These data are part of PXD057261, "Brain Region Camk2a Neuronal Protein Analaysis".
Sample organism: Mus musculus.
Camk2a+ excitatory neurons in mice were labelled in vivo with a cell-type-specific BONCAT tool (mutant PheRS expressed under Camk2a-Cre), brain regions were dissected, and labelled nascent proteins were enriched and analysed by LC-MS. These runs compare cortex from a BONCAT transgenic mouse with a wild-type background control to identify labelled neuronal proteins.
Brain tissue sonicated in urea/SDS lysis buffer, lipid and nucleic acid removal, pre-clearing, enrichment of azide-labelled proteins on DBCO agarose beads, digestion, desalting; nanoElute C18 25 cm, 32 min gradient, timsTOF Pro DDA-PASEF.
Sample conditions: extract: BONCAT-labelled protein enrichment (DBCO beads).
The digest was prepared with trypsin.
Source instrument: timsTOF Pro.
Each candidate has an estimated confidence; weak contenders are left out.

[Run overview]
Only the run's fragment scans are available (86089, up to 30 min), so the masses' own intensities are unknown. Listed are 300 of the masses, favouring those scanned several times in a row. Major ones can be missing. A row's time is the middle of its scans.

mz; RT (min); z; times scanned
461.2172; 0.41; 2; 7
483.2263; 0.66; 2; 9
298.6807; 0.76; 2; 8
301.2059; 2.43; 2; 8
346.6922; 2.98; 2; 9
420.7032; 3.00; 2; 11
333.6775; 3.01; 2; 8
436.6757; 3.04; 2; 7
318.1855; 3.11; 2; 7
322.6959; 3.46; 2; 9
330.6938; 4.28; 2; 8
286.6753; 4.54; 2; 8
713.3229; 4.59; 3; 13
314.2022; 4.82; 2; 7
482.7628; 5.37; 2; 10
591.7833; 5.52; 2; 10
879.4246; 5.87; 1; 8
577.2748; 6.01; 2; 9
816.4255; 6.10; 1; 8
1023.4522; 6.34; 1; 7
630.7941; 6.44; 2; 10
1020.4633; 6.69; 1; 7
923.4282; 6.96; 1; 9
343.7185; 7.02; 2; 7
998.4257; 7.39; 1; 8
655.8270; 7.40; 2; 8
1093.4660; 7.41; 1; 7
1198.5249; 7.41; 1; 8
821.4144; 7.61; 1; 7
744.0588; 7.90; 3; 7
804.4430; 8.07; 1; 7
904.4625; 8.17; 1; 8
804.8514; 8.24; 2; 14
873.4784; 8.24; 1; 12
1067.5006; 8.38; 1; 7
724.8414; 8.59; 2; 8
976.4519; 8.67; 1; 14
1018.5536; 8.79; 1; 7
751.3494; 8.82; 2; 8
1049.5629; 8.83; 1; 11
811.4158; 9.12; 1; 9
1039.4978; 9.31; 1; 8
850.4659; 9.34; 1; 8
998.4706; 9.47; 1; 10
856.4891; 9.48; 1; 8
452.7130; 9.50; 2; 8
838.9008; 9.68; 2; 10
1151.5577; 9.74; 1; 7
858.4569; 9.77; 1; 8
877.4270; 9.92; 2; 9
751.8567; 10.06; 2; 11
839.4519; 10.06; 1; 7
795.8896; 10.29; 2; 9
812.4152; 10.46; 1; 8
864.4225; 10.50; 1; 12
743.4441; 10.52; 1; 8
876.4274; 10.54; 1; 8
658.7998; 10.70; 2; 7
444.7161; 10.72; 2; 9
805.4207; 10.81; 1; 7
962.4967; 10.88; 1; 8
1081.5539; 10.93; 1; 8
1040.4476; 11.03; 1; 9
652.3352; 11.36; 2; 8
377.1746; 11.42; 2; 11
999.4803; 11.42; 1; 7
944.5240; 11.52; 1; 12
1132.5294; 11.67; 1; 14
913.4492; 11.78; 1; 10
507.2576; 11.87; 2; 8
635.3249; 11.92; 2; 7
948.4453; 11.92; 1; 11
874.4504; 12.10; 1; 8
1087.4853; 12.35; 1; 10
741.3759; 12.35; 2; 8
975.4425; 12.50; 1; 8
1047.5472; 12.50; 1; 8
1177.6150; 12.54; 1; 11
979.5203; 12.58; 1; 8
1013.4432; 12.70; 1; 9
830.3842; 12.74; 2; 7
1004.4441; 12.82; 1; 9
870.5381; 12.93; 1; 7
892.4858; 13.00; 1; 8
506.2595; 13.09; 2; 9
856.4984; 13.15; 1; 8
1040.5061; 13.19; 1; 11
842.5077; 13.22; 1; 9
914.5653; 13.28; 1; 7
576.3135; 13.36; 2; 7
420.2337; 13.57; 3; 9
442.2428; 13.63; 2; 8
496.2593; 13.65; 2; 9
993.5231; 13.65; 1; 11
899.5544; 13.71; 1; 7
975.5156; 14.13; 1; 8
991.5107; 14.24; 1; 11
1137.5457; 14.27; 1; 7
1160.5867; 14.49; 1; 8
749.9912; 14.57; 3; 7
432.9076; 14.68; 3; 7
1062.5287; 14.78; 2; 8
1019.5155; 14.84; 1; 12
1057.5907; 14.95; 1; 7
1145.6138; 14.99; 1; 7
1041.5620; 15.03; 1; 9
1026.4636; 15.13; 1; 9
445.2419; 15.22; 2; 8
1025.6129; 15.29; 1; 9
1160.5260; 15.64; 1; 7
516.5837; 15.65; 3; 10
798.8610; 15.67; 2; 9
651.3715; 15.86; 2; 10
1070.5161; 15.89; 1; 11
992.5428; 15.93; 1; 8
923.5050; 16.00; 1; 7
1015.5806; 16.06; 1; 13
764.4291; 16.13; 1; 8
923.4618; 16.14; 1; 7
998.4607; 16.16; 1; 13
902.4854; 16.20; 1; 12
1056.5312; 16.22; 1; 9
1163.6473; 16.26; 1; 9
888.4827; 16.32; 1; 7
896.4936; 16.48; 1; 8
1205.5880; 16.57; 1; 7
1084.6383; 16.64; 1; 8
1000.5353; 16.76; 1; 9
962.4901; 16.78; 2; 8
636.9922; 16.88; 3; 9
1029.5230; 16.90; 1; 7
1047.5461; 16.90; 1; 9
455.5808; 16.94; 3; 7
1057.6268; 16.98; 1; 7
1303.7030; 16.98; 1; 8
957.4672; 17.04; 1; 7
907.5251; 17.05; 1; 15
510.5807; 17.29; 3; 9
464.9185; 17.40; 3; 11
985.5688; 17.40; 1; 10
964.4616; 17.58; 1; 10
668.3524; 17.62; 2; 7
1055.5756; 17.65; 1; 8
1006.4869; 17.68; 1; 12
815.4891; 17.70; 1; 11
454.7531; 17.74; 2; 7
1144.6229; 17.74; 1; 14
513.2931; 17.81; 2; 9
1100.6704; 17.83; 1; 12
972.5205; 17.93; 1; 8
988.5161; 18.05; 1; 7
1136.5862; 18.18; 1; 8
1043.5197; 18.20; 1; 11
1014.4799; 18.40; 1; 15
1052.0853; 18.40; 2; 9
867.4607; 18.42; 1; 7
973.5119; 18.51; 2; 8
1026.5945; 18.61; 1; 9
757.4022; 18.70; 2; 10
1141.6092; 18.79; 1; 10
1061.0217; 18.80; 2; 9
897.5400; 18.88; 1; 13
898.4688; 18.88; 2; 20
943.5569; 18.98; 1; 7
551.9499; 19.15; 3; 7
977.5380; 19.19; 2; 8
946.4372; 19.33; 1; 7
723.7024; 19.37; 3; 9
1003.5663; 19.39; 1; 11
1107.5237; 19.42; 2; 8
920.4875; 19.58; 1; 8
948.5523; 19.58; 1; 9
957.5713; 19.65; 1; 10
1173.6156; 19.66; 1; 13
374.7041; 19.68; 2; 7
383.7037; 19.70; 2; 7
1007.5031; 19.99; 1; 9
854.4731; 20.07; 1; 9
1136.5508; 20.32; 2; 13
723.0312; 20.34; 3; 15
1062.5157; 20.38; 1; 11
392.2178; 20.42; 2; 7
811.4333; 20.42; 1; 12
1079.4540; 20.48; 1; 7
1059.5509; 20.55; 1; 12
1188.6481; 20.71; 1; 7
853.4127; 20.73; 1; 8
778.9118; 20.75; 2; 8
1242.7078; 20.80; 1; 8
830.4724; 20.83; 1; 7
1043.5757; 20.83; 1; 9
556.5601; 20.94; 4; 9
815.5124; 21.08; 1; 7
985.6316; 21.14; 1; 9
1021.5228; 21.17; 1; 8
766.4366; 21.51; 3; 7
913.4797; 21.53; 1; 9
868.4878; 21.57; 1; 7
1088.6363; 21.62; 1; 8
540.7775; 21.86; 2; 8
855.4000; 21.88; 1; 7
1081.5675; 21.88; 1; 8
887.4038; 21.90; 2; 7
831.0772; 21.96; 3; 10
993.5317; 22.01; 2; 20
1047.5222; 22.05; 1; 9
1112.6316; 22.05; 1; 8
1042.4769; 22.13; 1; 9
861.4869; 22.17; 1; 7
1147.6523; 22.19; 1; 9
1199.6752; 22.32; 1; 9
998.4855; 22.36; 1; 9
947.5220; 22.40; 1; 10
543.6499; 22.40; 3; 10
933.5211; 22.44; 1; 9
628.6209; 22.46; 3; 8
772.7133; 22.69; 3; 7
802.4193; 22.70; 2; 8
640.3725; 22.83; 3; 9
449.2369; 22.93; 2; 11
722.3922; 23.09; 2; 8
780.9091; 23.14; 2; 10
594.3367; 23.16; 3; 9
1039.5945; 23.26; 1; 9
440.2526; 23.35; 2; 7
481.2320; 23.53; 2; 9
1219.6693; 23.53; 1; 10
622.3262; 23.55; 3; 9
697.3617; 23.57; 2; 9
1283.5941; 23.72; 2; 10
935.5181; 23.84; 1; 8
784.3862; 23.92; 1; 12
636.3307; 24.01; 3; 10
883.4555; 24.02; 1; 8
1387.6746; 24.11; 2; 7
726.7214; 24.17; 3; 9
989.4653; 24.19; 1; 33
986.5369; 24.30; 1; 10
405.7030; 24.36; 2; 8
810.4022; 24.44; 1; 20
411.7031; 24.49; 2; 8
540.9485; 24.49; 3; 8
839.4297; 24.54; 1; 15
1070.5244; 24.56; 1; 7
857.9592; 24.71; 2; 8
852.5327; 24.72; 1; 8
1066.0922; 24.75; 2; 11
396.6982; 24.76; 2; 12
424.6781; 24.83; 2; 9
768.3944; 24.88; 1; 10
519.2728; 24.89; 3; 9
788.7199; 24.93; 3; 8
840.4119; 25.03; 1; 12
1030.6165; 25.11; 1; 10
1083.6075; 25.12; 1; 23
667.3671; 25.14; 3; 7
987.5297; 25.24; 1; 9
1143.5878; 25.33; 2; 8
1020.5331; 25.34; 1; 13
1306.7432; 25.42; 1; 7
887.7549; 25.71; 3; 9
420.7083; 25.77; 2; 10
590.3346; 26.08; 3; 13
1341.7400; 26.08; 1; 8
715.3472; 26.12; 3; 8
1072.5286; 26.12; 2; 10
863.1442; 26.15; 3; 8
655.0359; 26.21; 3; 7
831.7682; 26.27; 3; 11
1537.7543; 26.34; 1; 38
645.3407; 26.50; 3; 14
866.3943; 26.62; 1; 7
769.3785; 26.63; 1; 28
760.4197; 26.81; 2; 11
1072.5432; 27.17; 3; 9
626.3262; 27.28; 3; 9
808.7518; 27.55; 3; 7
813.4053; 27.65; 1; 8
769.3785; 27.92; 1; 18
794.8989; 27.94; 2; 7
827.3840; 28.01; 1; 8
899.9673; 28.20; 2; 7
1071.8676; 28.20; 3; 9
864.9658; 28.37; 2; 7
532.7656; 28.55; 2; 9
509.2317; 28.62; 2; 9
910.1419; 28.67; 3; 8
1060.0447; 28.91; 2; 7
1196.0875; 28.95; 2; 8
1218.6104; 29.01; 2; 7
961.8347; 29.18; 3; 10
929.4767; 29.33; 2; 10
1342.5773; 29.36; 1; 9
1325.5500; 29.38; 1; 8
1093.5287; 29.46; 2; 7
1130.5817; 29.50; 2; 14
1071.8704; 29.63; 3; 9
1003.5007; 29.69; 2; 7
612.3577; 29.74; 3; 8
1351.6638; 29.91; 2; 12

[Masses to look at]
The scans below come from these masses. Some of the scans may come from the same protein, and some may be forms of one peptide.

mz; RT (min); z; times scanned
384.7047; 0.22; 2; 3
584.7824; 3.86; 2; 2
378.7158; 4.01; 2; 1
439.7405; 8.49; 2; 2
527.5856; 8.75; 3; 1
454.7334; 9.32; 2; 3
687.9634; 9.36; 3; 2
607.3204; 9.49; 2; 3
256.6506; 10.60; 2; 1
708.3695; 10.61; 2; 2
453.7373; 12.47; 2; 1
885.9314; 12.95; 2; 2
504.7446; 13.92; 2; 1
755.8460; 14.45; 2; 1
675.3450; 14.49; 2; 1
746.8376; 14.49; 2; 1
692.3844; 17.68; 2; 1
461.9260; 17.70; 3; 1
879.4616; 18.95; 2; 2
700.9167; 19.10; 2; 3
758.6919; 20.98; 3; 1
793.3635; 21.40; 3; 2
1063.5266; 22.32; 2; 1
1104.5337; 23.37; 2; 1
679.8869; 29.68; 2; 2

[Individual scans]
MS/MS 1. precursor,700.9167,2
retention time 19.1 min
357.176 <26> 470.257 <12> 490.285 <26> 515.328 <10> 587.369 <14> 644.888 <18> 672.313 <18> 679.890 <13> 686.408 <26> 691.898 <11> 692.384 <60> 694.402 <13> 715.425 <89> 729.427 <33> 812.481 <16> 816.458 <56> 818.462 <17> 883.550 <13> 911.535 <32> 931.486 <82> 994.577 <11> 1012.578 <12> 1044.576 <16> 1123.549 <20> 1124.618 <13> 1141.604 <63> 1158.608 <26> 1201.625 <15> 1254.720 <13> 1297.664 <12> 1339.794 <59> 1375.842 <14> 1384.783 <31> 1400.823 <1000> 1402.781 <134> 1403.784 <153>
Putative peptide: RALVFQPVTELK
Posterior probability: 90%
Could also be: -
From: ATP-dependent 6-phosphofructokinase, muscle type (Pfkm, P47857)
Ions assigned: parent = 1400.823, b6 = 715.425, b8 = 911.535, y6 = 686.408, y4 = 490.285, b7 = 812.481, b5 = 587.369, a8 = 883.550, b10-NH3 = 1124.618, b11 = 1254.720, b9 = 1012.578, b9-H2O = 994.577, parent-H2O(2+) = 691.898

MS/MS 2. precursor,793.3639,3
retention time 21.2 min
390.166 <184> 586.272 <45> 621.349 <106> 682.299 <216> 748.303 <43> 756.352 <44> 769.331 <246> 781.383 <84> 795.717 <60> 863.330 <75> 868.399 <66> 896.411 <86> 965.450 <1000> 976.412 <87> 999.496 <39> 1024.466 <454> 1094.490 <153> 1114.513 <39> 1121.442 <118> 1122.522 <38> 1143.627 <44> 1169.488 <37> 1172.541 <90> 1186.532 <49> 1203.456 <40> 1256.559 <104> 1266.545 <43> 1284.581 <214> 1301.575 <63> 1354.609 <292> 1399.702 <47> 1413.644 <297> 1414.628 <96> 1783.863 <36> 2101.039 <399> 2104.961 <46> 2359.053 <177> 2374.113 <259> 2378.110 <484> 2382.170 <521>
Putative peptide: RGFFIC[+57.0215]DQPYEPVSPYSC[+57.0215]R
Posterior probability: 99%
Could also be: -
From: Bifunctional glutamate/proline--tRNA ligase (Eprs1, Q8CGC7)
Ions assigned: y8 = 965.450, b8 = 1024.466, y11 = 1354.609, y6 = 769.331, y5 = 682.299, b10 = 1284.581, internal PYE = 390.166, y9 = 1094.490, b5 = 621.349, b7 = 896.411, b6 = 781.383, y7 = 868.399

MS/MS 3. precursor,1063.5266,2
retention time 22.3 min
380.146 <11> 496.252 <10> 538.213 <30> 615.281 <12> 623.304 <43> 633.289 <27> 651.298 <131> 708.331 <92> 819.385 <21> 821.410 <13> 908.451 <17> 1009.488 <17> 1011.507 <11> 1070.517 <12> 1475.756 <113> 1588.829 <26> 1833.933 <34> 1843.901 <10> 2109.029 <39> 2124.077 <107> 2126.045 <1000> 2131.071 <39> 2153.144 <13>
Putative peptide: YESSALPAGQLTSLPDYASR
Posterior probability: 99%
Could also be: -
From: Heat shock protein 75 kDa, mitochondrial (Trap1, Q9CQN1)
Ions assigned: parent = 2126.045, b6 = 651.298, y14 = 1475.756, y6 = 708.331, a6 = 623.304, y18 = 1833.933, b5 = 538.213, b6-H2O = 633.289, y15 = 1588.829, b8 = 819.385, y9 = 1009.488, y8 = 908.451, y7 = 821.410, b3 = 380.146, y4 = 496.252

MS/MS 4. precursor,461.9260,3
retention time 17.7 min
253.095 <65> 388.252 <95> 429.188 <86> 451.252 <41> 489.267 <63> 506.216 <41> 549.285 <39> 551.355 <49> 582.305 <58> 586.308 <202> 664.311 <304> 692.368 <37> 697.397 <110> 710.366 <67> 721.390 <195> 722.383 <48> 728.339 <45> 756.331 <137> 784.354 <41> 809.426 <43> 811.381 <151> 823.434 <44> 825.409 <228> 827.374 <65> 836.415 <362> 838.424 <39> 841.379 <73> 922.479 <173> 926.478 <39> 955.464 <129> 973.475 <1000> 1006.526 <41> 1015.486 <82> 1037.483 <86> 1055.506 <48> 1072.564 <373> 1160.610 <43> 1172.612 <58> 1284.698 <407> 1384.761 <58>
Putative peptide: VLVVHDGFEGLAK
Posterior probability: 99%
Could also be: -
From: ATP-dependent 6-phosphofructokinase, muscle type (Pfkm, P47857)
Ions assigned: y9 = 973.475, y12 = 1284.698, y8 = 836.415, y11(2+) = 586.308, y7 = 721.390, y9-H2O = 955.464, y4 = 388.252, internal HD = 253.095, y10-NH3 = 1055.506

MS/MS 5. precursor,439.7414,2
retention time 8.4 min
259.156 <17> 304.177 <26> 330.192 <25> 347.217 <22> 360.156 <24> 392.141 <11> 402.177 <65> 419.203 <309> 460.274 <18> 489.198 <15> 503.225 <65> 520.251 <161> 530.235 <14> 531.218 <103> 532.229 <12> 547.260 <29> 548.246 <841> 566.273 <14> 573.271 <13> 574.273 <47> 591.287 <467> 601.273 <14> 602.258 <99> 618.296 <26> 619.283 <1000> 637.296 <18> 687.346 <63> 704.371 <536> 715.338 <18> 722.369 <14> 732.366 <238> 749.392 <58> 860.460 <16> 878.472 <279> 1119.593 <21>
Putative peptide: RFDEAIK
Posterior probability: 99%
Could also be: -
From: ATP-dependent 6-phosphofructokinase, muscle type (Pfkm, P47857)
Ions assigned: b5 = 619.283, b4 = 548.246, a6 = 704.371, a5 = 591.287, b3 = 419.203, parent = 878.472, b6 = 732.366, a4 = 520.251, b4-NH3 = 531.218, b5-NH3 = 602.258, b3-NH3 = 402.177, b2 = 304.177, b6-NH3 = 715.338, y4 = 460.274, b4-H2O = 530.235, y6 = 722.369, b5-H2O = 601.273

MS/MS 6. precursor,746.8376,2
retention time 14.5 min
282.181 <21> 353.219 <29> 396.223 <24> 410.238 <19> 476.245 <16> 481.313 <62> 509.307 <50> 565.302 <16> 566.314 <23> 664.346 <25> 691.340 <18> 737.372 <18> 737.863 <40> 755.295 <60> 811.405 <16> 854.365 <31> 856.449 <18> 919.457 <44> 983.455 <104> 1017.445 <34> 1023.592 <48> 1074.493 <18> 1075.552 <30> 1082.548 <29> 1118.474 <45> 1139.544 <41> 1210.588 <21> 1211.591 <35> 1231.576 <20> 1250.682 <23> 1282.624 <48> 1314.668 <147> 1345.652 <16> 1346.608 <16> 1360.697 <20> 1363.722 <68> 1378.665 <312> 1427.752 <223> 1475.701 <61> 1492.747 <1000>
Putative peptide: none found

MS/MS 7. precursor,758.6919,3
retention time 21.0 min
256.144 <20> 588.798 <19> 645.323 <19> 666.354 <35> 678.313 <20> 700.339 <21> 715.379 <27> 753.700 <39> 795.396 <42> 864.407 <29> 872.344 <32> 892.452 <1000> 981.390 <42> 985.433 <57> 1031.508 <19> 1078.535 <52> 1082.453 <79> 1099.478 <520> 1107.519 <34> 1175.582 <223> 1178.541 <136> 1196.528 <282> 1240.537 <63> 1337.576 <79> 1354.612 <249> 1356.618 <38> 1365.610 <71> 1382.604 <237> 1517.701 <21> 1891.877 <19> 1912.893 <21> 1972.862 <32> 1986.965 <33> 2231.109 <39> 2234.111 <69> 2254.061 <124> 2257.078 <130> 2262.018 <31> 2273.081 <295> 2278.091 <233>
Putative peptide: DGGGDGGRAELNPWPEYINTR
Posterior probability: 90%
Could also be: -
From: Threonine--tRNA ligase 1, cytoplasmic (Tars1, Q9D0R2)
Ions assigned: y7 = 892.452, b12 = 1099.478, b13 = 1196.528, a14 = 1354.612, b14 = 1382.604, y9 = 1175.582, b12-NH3 = 1082.453, b11 = 985.433, y8 = 1078.535, y6 = 795.396, y5 = 666.354, b10 = 872.344, y10(2+) = 645.323

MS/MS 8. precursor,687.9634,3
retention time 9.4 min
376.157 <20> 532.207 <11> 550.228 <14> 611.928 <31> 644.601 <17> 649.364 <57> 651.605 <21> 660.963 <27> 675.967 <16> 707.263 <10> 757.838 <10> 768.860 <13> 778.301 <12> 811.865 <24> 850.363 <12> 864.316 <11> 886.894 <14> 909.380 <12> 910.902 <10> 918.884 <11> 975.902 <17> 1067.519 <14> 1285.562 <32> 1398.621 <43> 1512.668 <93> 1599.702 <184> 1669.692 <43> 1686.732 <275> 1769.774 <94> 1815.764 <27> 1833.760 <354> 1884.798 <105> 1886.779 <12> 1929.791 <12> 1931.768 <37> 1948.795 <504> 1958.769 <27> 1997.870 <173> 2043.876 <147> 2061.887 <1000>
Putative peptide: IDM[+15.9949]SSNNGC[+57.0215]M[+15.9949]RDPTLYR
Posterior probability: 99%
Could also be: -
From: Bifunctional glutamate/proline--tRNA ligase (Eprs1, Q8CGC7)
Ions assigned: parent = 2061.887, y16 = 1948.795, y15 = 1833.760, y14 = 1686.732, y13 = 1599.702, y16-CH4SO = 1884.798, y15-CH4SO = 1769.774, y12 = 1512.668, y5 = 649.364, y11 = 1398.621, y14-NH3 = 1669.692, y16-NH3 = 1931.768, y15(3+) = 611.928, y15-H2O = 1815.764, b3 = 376.157, y8 = 1067.519, b5 = 550.228, b7 = 778.301, b5-H2O = 532.207, b12(2+) = 707.263

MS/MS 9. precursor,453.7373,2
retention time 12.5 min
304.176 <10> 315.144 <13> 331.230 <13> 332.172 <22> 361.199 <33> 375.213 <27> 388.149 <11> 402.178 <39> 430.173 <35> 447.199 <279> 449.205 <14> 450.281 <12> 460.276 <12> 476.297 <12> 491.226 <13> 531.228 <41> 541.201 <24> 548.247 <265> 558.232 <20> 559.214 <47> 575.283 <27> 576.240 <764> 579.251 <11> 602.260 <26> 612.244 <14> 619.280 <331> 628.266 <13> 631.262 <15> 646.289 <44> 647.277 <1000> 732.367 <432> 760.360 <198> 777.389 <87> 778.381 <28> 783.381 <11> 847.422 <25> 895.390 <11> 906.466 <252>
Compared with scan 5, the neutral mass is about 27.99 Da heavier. The peaks in common include scan 5's y4. Shifted by that mass: scan 5's b2 to 332.172, b3 to 447.199, b4 to 576.240, b5 to 647.277, b6 to 760.360.
Putative peptide: [+27.9949]-RFDEAIK
Posterior probability: 80%
Could also be: other (prob. 20%)
From: ATP-dependent 6-phosphofructokinase, muscle type (Pfkm, P47857), if the peptide is right
Ions assigned: b5 = 647.277, b4 = 576.240, a6 = 732.367, a5 = 619.280, b3 = 447.199, a4 = 548.247, parent = 906.466, b6 = 760.360, b4-NH3 = 559.214, b3-NH3 = 430.173, b2 = 332.172, b4-H2O = 558.232, b2-NH3 = 315.144, y3 = 331.230, y4 = 460.276, a2 = 304.176

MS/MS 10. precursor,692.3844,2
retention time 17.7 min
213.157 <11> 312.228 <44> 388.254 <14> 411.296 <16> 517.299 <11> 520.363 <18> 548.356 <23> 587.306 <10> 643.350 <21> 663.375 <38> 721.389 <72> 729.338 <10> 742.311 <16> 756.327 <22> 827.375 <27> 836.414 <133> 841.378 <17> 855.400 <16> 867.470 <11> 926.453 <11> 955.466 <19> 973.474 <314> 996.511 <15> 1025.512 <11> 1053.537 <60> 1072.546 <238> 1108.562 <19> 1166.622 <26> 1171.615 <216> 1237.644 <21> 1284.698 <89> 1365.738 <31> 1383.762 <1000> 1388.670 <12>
Same neutral mass as scan 4, in a different charge state and at about the same time. Shared peaks include that scan's y4, y7, y8, y9 and y12.
Putative peptide: VLVVHDGFEGLAK
Posterior probability: 99%
Could also be: -
From: ATP-dependent 6-phosphofructokinase, muscle type (Pfkm, P47857)
Ions assigned: parent = 1383.762, y9 = 973.474, y10 = 1072.546, y11 = 1171.615, y8 = 836.414, y12 = 1284.698, y7 = 721.389, b10 = 1053.537, b3 = 312.228, b6 = 663.375, b11 = 1166.622, b5 = 548.356, b12 = 1237.644, y9-H2O = 955.466, a5 = 520.363, b4 = 411.296, b9 = 996.511, y4 = 388.254, y5 = 517.299, b8 = 867.470, b2 = 213.157

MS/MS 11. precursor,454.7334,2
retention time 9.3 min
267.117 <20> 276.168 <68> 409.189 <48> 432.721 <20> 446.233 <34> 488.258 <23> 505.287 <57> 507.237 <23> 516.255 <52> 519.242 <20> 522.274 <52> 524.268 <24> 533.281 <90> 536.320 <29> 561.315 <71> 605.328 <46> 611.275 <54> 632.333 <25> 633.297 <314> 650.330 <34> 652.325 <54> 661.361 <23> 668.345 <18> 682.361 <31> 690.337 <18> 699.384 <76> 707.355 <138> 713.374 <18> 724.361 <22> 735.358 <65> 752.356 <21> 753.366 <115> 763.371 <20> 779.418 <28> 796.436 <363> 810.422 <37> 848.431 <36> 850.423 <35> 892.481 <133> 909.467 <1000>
Putative peptide: not identified

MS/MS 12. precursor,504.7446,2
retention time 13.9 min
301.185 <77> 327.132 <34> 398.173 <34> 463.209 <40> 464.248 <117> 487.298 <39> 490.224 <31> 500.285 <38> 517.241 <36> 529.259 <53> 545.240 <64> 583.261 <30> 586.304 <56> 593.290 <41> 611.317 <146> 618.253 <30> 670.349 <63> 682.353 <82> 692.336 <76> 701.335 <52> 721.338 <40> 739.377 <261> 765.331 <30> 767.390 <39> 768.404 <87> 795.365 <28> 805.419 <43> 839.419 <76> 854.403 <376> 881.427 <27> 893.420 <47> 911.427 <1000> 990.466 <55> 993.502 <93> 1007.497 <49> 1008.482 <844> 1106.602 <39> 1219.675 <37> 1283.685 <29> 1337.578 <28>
Putative peptide: PGDGAFYGPK
Posterior probability: 99%
Could also be: -
From: Threonine--tRNA ligase 1, cytoplasmic (Tars1, Q9D0R2) (or a close relative)
Ions assigned: y9 = 911.427, parent = 1008.482, y8 = 854.403, y7 = 739.377, y5 = 611.317, y4 = 464.248, y6 = 682.353, y3 = 301.185, b6 = 545.240, y9-H2O = 893.420, a6 = 517.241, b4 = 327.132, b5 = 398.173, b8 = 765.331

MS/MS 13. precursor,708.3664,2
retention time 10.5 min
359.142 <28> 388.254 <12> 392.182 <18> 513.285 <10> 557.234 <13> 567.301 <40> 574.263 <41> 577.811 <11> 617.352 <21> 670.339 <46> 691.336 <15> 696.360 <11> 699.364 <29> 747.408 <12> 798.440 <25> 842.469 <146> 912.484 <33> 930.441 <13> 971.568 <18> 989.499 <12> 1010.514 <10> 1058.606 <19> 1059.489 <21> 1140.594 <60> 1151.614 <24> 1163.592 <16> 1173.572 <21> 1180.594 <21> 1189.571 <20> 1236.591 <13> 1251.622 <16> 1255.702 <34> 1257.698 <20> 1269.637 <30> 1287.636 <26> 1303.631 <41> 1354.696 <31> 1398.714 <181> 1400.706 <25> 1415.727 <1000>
Putative peptide: C[+57.0215]PTSKPQTQGLAK
Posterior probability: 99%
Could also be: -
From: Proto-oncogene tyrosine-protein kinase Src (Src, P05480)
Ions assigned: parent = 1415.727, y8 = 842.469, b5 = 574.263, y12 = 1255.702, b12 = 1269.637, parent-H2O(2+) = 699.364, b3 = 359.142, b11-H2O = 1180.594, y6 = 617.352, b12-H2O = 1251.622, b5-NH3 = 557.234, y4 = 388.254

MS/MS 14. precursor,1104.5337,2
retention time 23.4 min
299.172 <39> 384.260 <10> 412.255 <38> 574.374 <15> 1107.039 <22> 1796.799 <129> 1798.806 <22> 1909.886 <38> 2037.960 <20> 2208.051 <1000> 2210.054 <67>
Putative peptide: VAQIPFC[+57.0215]GEIDC[+57.0215]EDWIKK
Posterior probability: 60%
Could also be: other (prob. 40%)
From: Bifunctional glutamate/proline--tRNA ligase (Eprs1, Q8CGC7), if the peptide is right
Ions assigned: parent = 2208.051, y14 = 1796.799, b3 = 299.172, b4 = 412.255, y15 = 1909.886, y16 = 2037.960, y4 = 574.374, a4 = 384.260

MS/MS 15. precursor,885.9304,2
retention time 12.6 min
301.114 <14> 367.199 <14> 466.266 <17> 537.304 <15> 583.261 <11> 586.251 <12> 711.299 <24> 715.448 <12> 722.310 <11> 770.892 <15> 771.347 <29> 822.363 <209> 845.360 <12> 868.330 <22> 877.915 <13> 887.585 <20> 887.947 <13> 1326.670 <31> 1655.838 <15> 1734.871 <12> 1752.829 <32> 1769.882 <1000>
Putative peptide: DDTLHETEDVKEAIR
Posterior probability: 90%
Could also be: -
From: Cytochrome b-c1 complex subunit 7 (Uqcrb, Q9D855)
Ions assigned: y11 = 1326.670, b6 = 711.299, y14 = 1655.838, y13(2+) = 770.892, y6 = 715.448

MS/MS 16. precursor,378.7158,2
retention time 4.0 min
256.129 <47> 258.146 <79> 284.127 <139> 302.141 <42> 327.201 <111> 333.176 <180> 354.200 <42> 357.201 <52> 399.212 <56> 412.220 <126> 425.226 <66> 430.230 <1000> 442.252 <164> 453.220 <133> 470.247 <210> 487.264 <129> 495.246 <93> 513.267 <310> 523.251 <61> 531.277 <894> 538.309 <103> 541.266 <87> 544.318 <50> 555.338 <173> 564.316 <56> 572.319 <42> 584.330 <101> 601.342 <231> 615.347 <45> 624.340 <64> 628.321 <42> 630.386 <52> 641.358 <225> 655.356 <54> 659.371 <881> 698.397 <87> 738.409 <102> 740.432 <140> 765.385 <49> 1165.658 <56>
Putative peptide: PKTPGEK
Posterior probability: 95%
Could also be: -
From: Bifunctional glutamate/proline--tRNA ligase (Eprs1, Q8CGC7)
Ions assigned: y4 = 430.230, y5 = 531.277, y6 = 659.371, y5-H2O = 513.267, y6-H2O = 641.358, y3 = 333.176, y4-H2O = 412.220, b3 = 327.201, y2-H2O = 258.146, internal TPG = 256.129

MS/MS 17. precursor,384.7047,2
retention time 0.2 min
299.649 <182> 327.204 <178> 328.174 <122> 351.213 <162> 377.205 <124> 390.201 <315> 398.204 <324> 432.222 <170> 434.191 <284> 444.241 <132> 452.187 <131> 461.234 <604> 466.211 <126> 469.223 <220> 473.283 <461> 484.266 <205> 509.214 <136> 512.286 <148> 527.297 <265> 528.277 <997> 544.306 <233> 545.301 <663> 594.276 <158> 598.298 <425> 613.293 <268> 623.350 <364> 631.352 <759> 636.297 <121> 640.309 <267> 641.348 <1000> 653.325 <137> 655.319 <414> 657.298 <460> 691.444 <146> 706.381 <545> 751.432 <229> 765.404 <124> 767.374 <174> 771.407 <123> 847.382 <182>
Putative peptide: LGHAGEGK
Posterior probability: 98%
Could also be: -
From: Hyccin 2 (Hycc2, Q8C729)
Ions assigned: y5 = 461.234, y6 = 598.298, y7 = 655.319, y4 = 390.201, y6(2+) = 299.649

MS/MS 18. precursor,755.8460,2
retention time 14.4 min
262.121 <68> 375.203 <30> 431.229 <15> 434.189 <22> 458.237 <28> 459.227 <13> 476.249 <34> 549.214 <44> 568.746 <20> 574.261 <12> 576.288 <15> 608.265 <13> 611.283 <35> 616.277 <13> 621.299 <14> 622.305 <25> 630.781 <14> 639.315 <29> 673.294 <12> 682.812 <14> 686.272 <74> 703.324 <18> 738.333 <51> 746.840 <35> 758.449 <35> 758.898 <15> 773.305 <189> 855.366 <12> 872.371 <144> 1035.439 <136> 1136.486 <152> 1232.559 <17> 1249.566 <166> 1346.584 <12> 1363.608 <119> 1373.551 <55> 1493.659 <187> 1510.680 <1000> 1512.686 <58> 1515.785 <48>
Putative peptide: FNLTYVSHDGDDK
Posterior probability: 99%
Could also be: -
From: Threonine--tRNA ligase 1, cytoplasmic (Tars1, Q9D0R2)
Ions assigned: parent = 1510.680, y7 = 773.305, y10 = 1136.486, y8 = 872.371, y9 = 1035.439, y12 = 1363.608, y6 = 686.272, b2 = 262.121, y5 = 549.214, parent-H2O(2+) = 746.840, b4 = 476.249, b3 = 375.203, b5 = 639.315, b4-H2O = 458.237, y4 = 434.189, y10(2+) = 568.746, y11-NH3 = 1232.559, b5-H2O = 621.299, b11-H2O(2+) = 616.277, b4-NH3 = 459.227

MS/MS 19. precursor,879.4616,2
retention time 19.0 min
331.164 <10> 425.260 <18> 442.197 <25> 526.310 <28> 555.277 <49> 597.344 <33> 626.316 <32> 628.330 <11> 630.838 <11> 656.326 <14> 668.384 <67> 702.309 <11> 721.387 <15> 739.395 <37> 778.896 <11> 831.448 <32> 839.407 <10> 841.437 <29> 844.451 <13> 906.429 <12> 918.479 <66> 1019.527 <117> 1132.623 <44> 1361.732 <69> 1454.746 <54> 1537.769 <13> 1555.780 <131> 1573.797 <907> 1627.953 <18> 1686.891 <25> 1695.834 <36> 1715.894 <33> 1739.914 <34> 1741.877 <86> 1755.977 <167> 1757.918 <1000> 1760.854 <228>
Putative peptide: ALPDTQITSYAATLHR
Posterior probability: 99%
Could also be: -
From: Hyccin 2 (Hycc2, Q8C729)
Ions assigned: parent = 1757.918, y14 = 1573.797, y14-H2O = 1555.780, y9 = 1019.527, y6 = 668.384, y8 = 918.479, internal PDTQI = 555.277, y10 = 1132.623, b7 = 739.395, y5 = 597.344, y7 = 831.448, b6 = 626.316, y4 = 526.310, y15 = 1686.891, y3 = 425.260, b7-H2O = 721.387, internal PDTQIT = 656.326, y11(2+) = 630.838, y14-NH3(2+) = 778.896

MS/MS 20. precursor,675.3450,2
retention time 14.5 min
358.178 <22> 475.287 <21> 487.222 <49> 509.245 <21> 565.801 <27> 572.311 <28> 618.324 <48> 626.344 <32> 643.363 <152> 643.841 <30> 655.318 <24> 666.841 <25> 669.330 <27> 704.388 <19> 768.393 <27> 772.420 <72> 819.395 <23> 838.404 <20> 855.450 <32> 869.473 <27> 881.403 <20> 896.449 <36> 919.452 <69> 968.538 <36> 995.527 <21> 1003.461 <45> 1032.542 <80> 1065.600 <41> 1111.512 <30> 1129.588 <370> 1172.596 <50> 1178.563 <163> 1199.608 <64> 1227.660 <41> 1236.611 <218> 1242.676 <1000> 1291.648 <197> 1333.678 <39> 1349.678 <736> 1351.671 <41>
Putative peptide: LPLM[+31.9898]EC[+57.0215]VQVTK
Posterior probability: 35%
Could also be: other (prob. 65%)
From: ATP-dependent 6-phosphofructokinase, muscle type (Pfkm, P47857) (or a close relative), if the peptide is right
Ions assigned: parent = 1349.678, y10 = 1236.611, b8 = 1003.461, parent-NH3(2+) = 666.841, y4 = 475.287

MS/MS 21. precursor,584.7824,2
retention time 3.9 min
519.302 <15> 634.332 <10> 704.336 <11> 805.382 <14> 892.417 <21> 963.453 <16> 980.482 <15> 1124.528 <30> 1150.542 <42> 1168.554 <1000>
Putative peptide: TSASTSDSTRR
Posterior probability: 90%
Could also be: -
From: NEDD8-conjugating enzyme UBE2F (Ube2f, Q9CY34)
Ions assigned: parent = 1168.554, y8-NH3 = 892.417, y9-NH3 = 963.453, y9 = 980.482, y4 = 519.302, y7-NH3 = 805.382, y6-NH3 = 704.336, y5 = 634.332

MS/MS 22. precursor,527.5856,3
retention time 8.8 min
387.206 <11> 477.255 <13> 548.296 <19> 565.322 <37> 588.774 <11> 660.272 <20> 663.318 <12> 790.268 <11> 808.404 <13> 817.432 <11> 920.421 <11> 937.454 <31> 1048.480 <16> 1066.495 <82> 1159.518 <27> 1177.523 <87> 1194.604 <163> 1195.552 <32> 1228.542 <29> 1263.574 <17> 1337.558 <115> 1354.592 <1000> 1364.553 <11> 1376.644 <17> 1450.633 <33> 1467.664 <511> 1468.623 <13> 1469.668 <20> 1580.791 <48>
Putative peptide: ILC[+57.0215]QEEQDAYRR
Posterior probability: 99%
Could also be: -
From: Lys-63-specific deubiquitinase BRCC36 (Brcc3, P46737)
Ions assigned: y10 = 1354.592, y11 = 1467.664, y10-NH3 = 1337.558, y9-NH3 = 1177.523, y8 = 1066.495, y4 = 565.322, y11-NH3 = 1450.633, y7 = 937.454, y4-NH3 = 548.296, y8-H2O = 1048.480, y6 = 808.404, y3-NH3 = 477.255, y5-NH3 = 663.318, b3 = 387.206, y9-H2O(2+) = 588.774, y7-NH3 = 920.421

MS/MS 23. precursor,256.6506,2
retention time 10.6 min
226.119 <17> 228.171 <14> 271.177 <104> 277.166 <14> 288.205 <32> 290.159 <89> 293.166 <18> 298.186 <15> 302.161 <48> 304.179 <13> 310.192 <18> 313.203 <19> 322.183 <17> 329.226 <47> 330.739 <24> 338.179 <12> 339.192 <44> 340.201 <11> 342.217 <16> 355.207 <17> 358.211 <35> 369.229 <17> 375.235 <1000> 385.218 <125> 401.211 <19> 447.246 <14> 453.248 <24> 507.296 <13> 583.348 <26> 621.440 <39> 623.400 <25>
Putative peptide: unassigned

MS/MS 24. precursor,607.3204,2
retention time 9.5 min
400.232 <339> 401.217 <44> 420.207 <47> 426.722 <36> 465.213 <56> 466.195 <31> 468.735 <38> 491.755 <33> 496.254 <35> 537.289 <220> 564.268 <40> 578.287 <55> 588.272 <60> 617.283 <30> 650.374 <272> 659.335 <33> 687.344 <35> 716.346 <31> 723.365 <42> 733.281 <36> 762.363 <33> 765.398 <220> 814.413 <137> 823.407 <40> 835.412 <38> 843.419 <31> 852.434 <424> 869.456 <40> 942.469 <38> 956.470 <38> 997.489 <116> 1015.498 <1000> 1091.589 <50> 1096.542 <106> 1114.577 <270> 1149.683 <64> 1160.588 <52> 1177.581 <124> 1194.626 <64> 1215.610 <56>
Putative peptide: VVYSDLHPQR
Posterior probability: 99%
Could also be: -
From: Hyccin 2 (Hycc2, Q8C729)
Ions assigned: y8 = 1015.498, y7 = 852.434, y3 = 400.232, y5 = 650.374, y9 = 1114.577, y4 = 537.289, y6 = 765.398, b7 = 814.413, y8-H2O = 997.489, b5 = 564.268, y7-NH3 = 835.412, y7(2+) = 426.722, b6-H2O = 659.335

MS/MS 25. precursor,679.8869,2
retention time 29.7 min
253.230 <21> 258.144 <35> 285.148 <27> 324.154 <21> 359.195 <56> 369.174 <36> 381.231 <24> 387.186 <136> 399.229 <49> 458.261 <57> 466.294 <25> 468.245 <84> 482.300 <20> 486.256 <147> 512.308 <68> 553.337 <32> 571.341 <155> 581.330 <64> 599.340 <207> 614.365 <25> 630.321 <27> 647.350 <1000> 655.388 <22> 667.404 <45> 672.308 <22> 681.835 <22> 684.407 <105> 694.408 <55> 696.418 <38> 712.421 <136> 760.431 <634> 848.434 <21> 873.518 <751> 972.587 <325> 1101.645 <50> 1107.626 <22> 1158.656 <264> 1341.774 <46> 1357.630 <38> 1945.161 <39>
Putative peptide: SLGEVLLPVFER
Posterior probability: 99%
Could also be: -
From: Pleckstrin homology domain-containing family G member 5 (Plekhg5, Q66T02)
Ions assigned: y5 = 647.350, y7 = 873.518, y6 = 760.431, y8 = 972.587, y10 = 1158.656, b6 = 599.340, a6 = 571.341, b5 = 486.256, b7 = 712.421, b4 = 387.186, b5-H2O = 468.245, b6-H2O = 581.330, a5 = 458.261, a4 = 359.195, b7-H2O = 694.408, b4-H2O = 369.174, b3 = 258.144, y5-NH3 = 630.321

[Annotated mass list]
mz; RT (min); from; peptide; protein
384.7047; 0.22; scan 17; LGHAGEGK; Hycc2
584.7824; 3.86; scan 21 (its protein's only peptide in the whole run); TSASTSDSTRR; Ube2f (rests on one peptide)
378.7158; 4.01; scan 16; PKTPGEK; Eprs1
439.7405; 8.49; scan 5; RFDEAIK; Pfkm
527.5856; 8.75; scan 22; ILC[+57.0215]QEEQDAYRR; Brcc3
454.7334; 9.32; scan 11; unlabelled; -
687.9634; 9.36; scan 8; IDM[+15.9949]SSNNGC[+57.0215]M[+15.9949]RDPTLYR; Eprs1
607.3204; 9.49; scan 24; VVYSDLHPQR; Hycc2
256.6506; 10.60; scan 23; unlabelled; -
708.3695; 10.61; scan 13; C[+57.0215]PTSKPQTQGLAK; Src
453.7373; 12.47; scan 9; [+27.9949]-RFDEAIK (uncertain); Pfkm, if the peptide is right
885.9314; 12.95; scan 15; DDTLHETEDVKEAIR; Uqcrb
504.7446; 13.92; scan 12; PGDGAFYGPK; Tars1 (or a close relative)
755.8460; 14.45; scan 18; FNLTYVSHDGDDK; Tars1
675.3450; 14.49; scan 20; LPLM[+31.9898]EC[+57.0215]VQVTK (only a guess); Pfkm (or a close relative), if the peptide is right
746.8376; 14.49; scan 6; unlabelled; -
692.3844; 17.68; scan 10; VLVVHDGFEGLAK; Pfkm
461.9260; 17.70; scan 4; VLVVHDGFEGLAK; Pfkm
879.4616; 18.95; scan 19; ALPDTQITSYAATLHR; Hycc2
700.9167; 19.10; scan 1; RALVFQPVTELK; Pfkm
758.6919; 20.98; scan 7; DGGGDGGRAELNPWPEYINTR; Tars1
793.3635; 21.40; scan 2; RGFFIC[+57.0215]DQPYEPVSPYSC[+57.0215]R; Eprs1
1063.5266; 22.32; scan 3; YESSALPAGQLTSLPDYASR; Trap1
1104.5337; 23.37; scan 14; VAQIPFC[+57.0215]GEIDC[+57.0215]EDWIKK (uncertain); Eprs1, if the peptide is right
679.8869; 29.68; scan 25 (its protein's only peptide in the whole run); SLGEVLLPVFER; Plekhg5 (rests on one peptide)

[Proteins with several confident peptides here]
- Scans 1, 4, 5 and 10: 3 peptides of ATP-dependent 6-phosphofructokinase, muscle type (Pfkm, P47857). These scans cover residues 366-372, 433-445 and 716-727 of its 780 residues. Scans 9 and 20 may belong here too.
- Scans 2, 8 and 16: 3 peptides of Bifunctional glutamate/proline--tRNA ligase (Eprs1, Q8CGC7). These scans cover residues 342-358, 675-693 and 1259-1265 of its 1512 residues. Scan 14 may belong here too.
- Scans 7, 12 and 18: 3 peptides of Threonine--tRNA ligase 1, cytoplasmic (Tars1, Q9D0R2). These scans cover residues 36-56, 533-542 and 570-582 of its 722 residues. 1 of the peptides could also come from a close relative.
- Scans 17, 19 and 24: 3 peptides of Hyccin 2 (Hycc2, Q8C729). These scans cover residues 18-33, 160-169 and 497-504 of its 530 residues.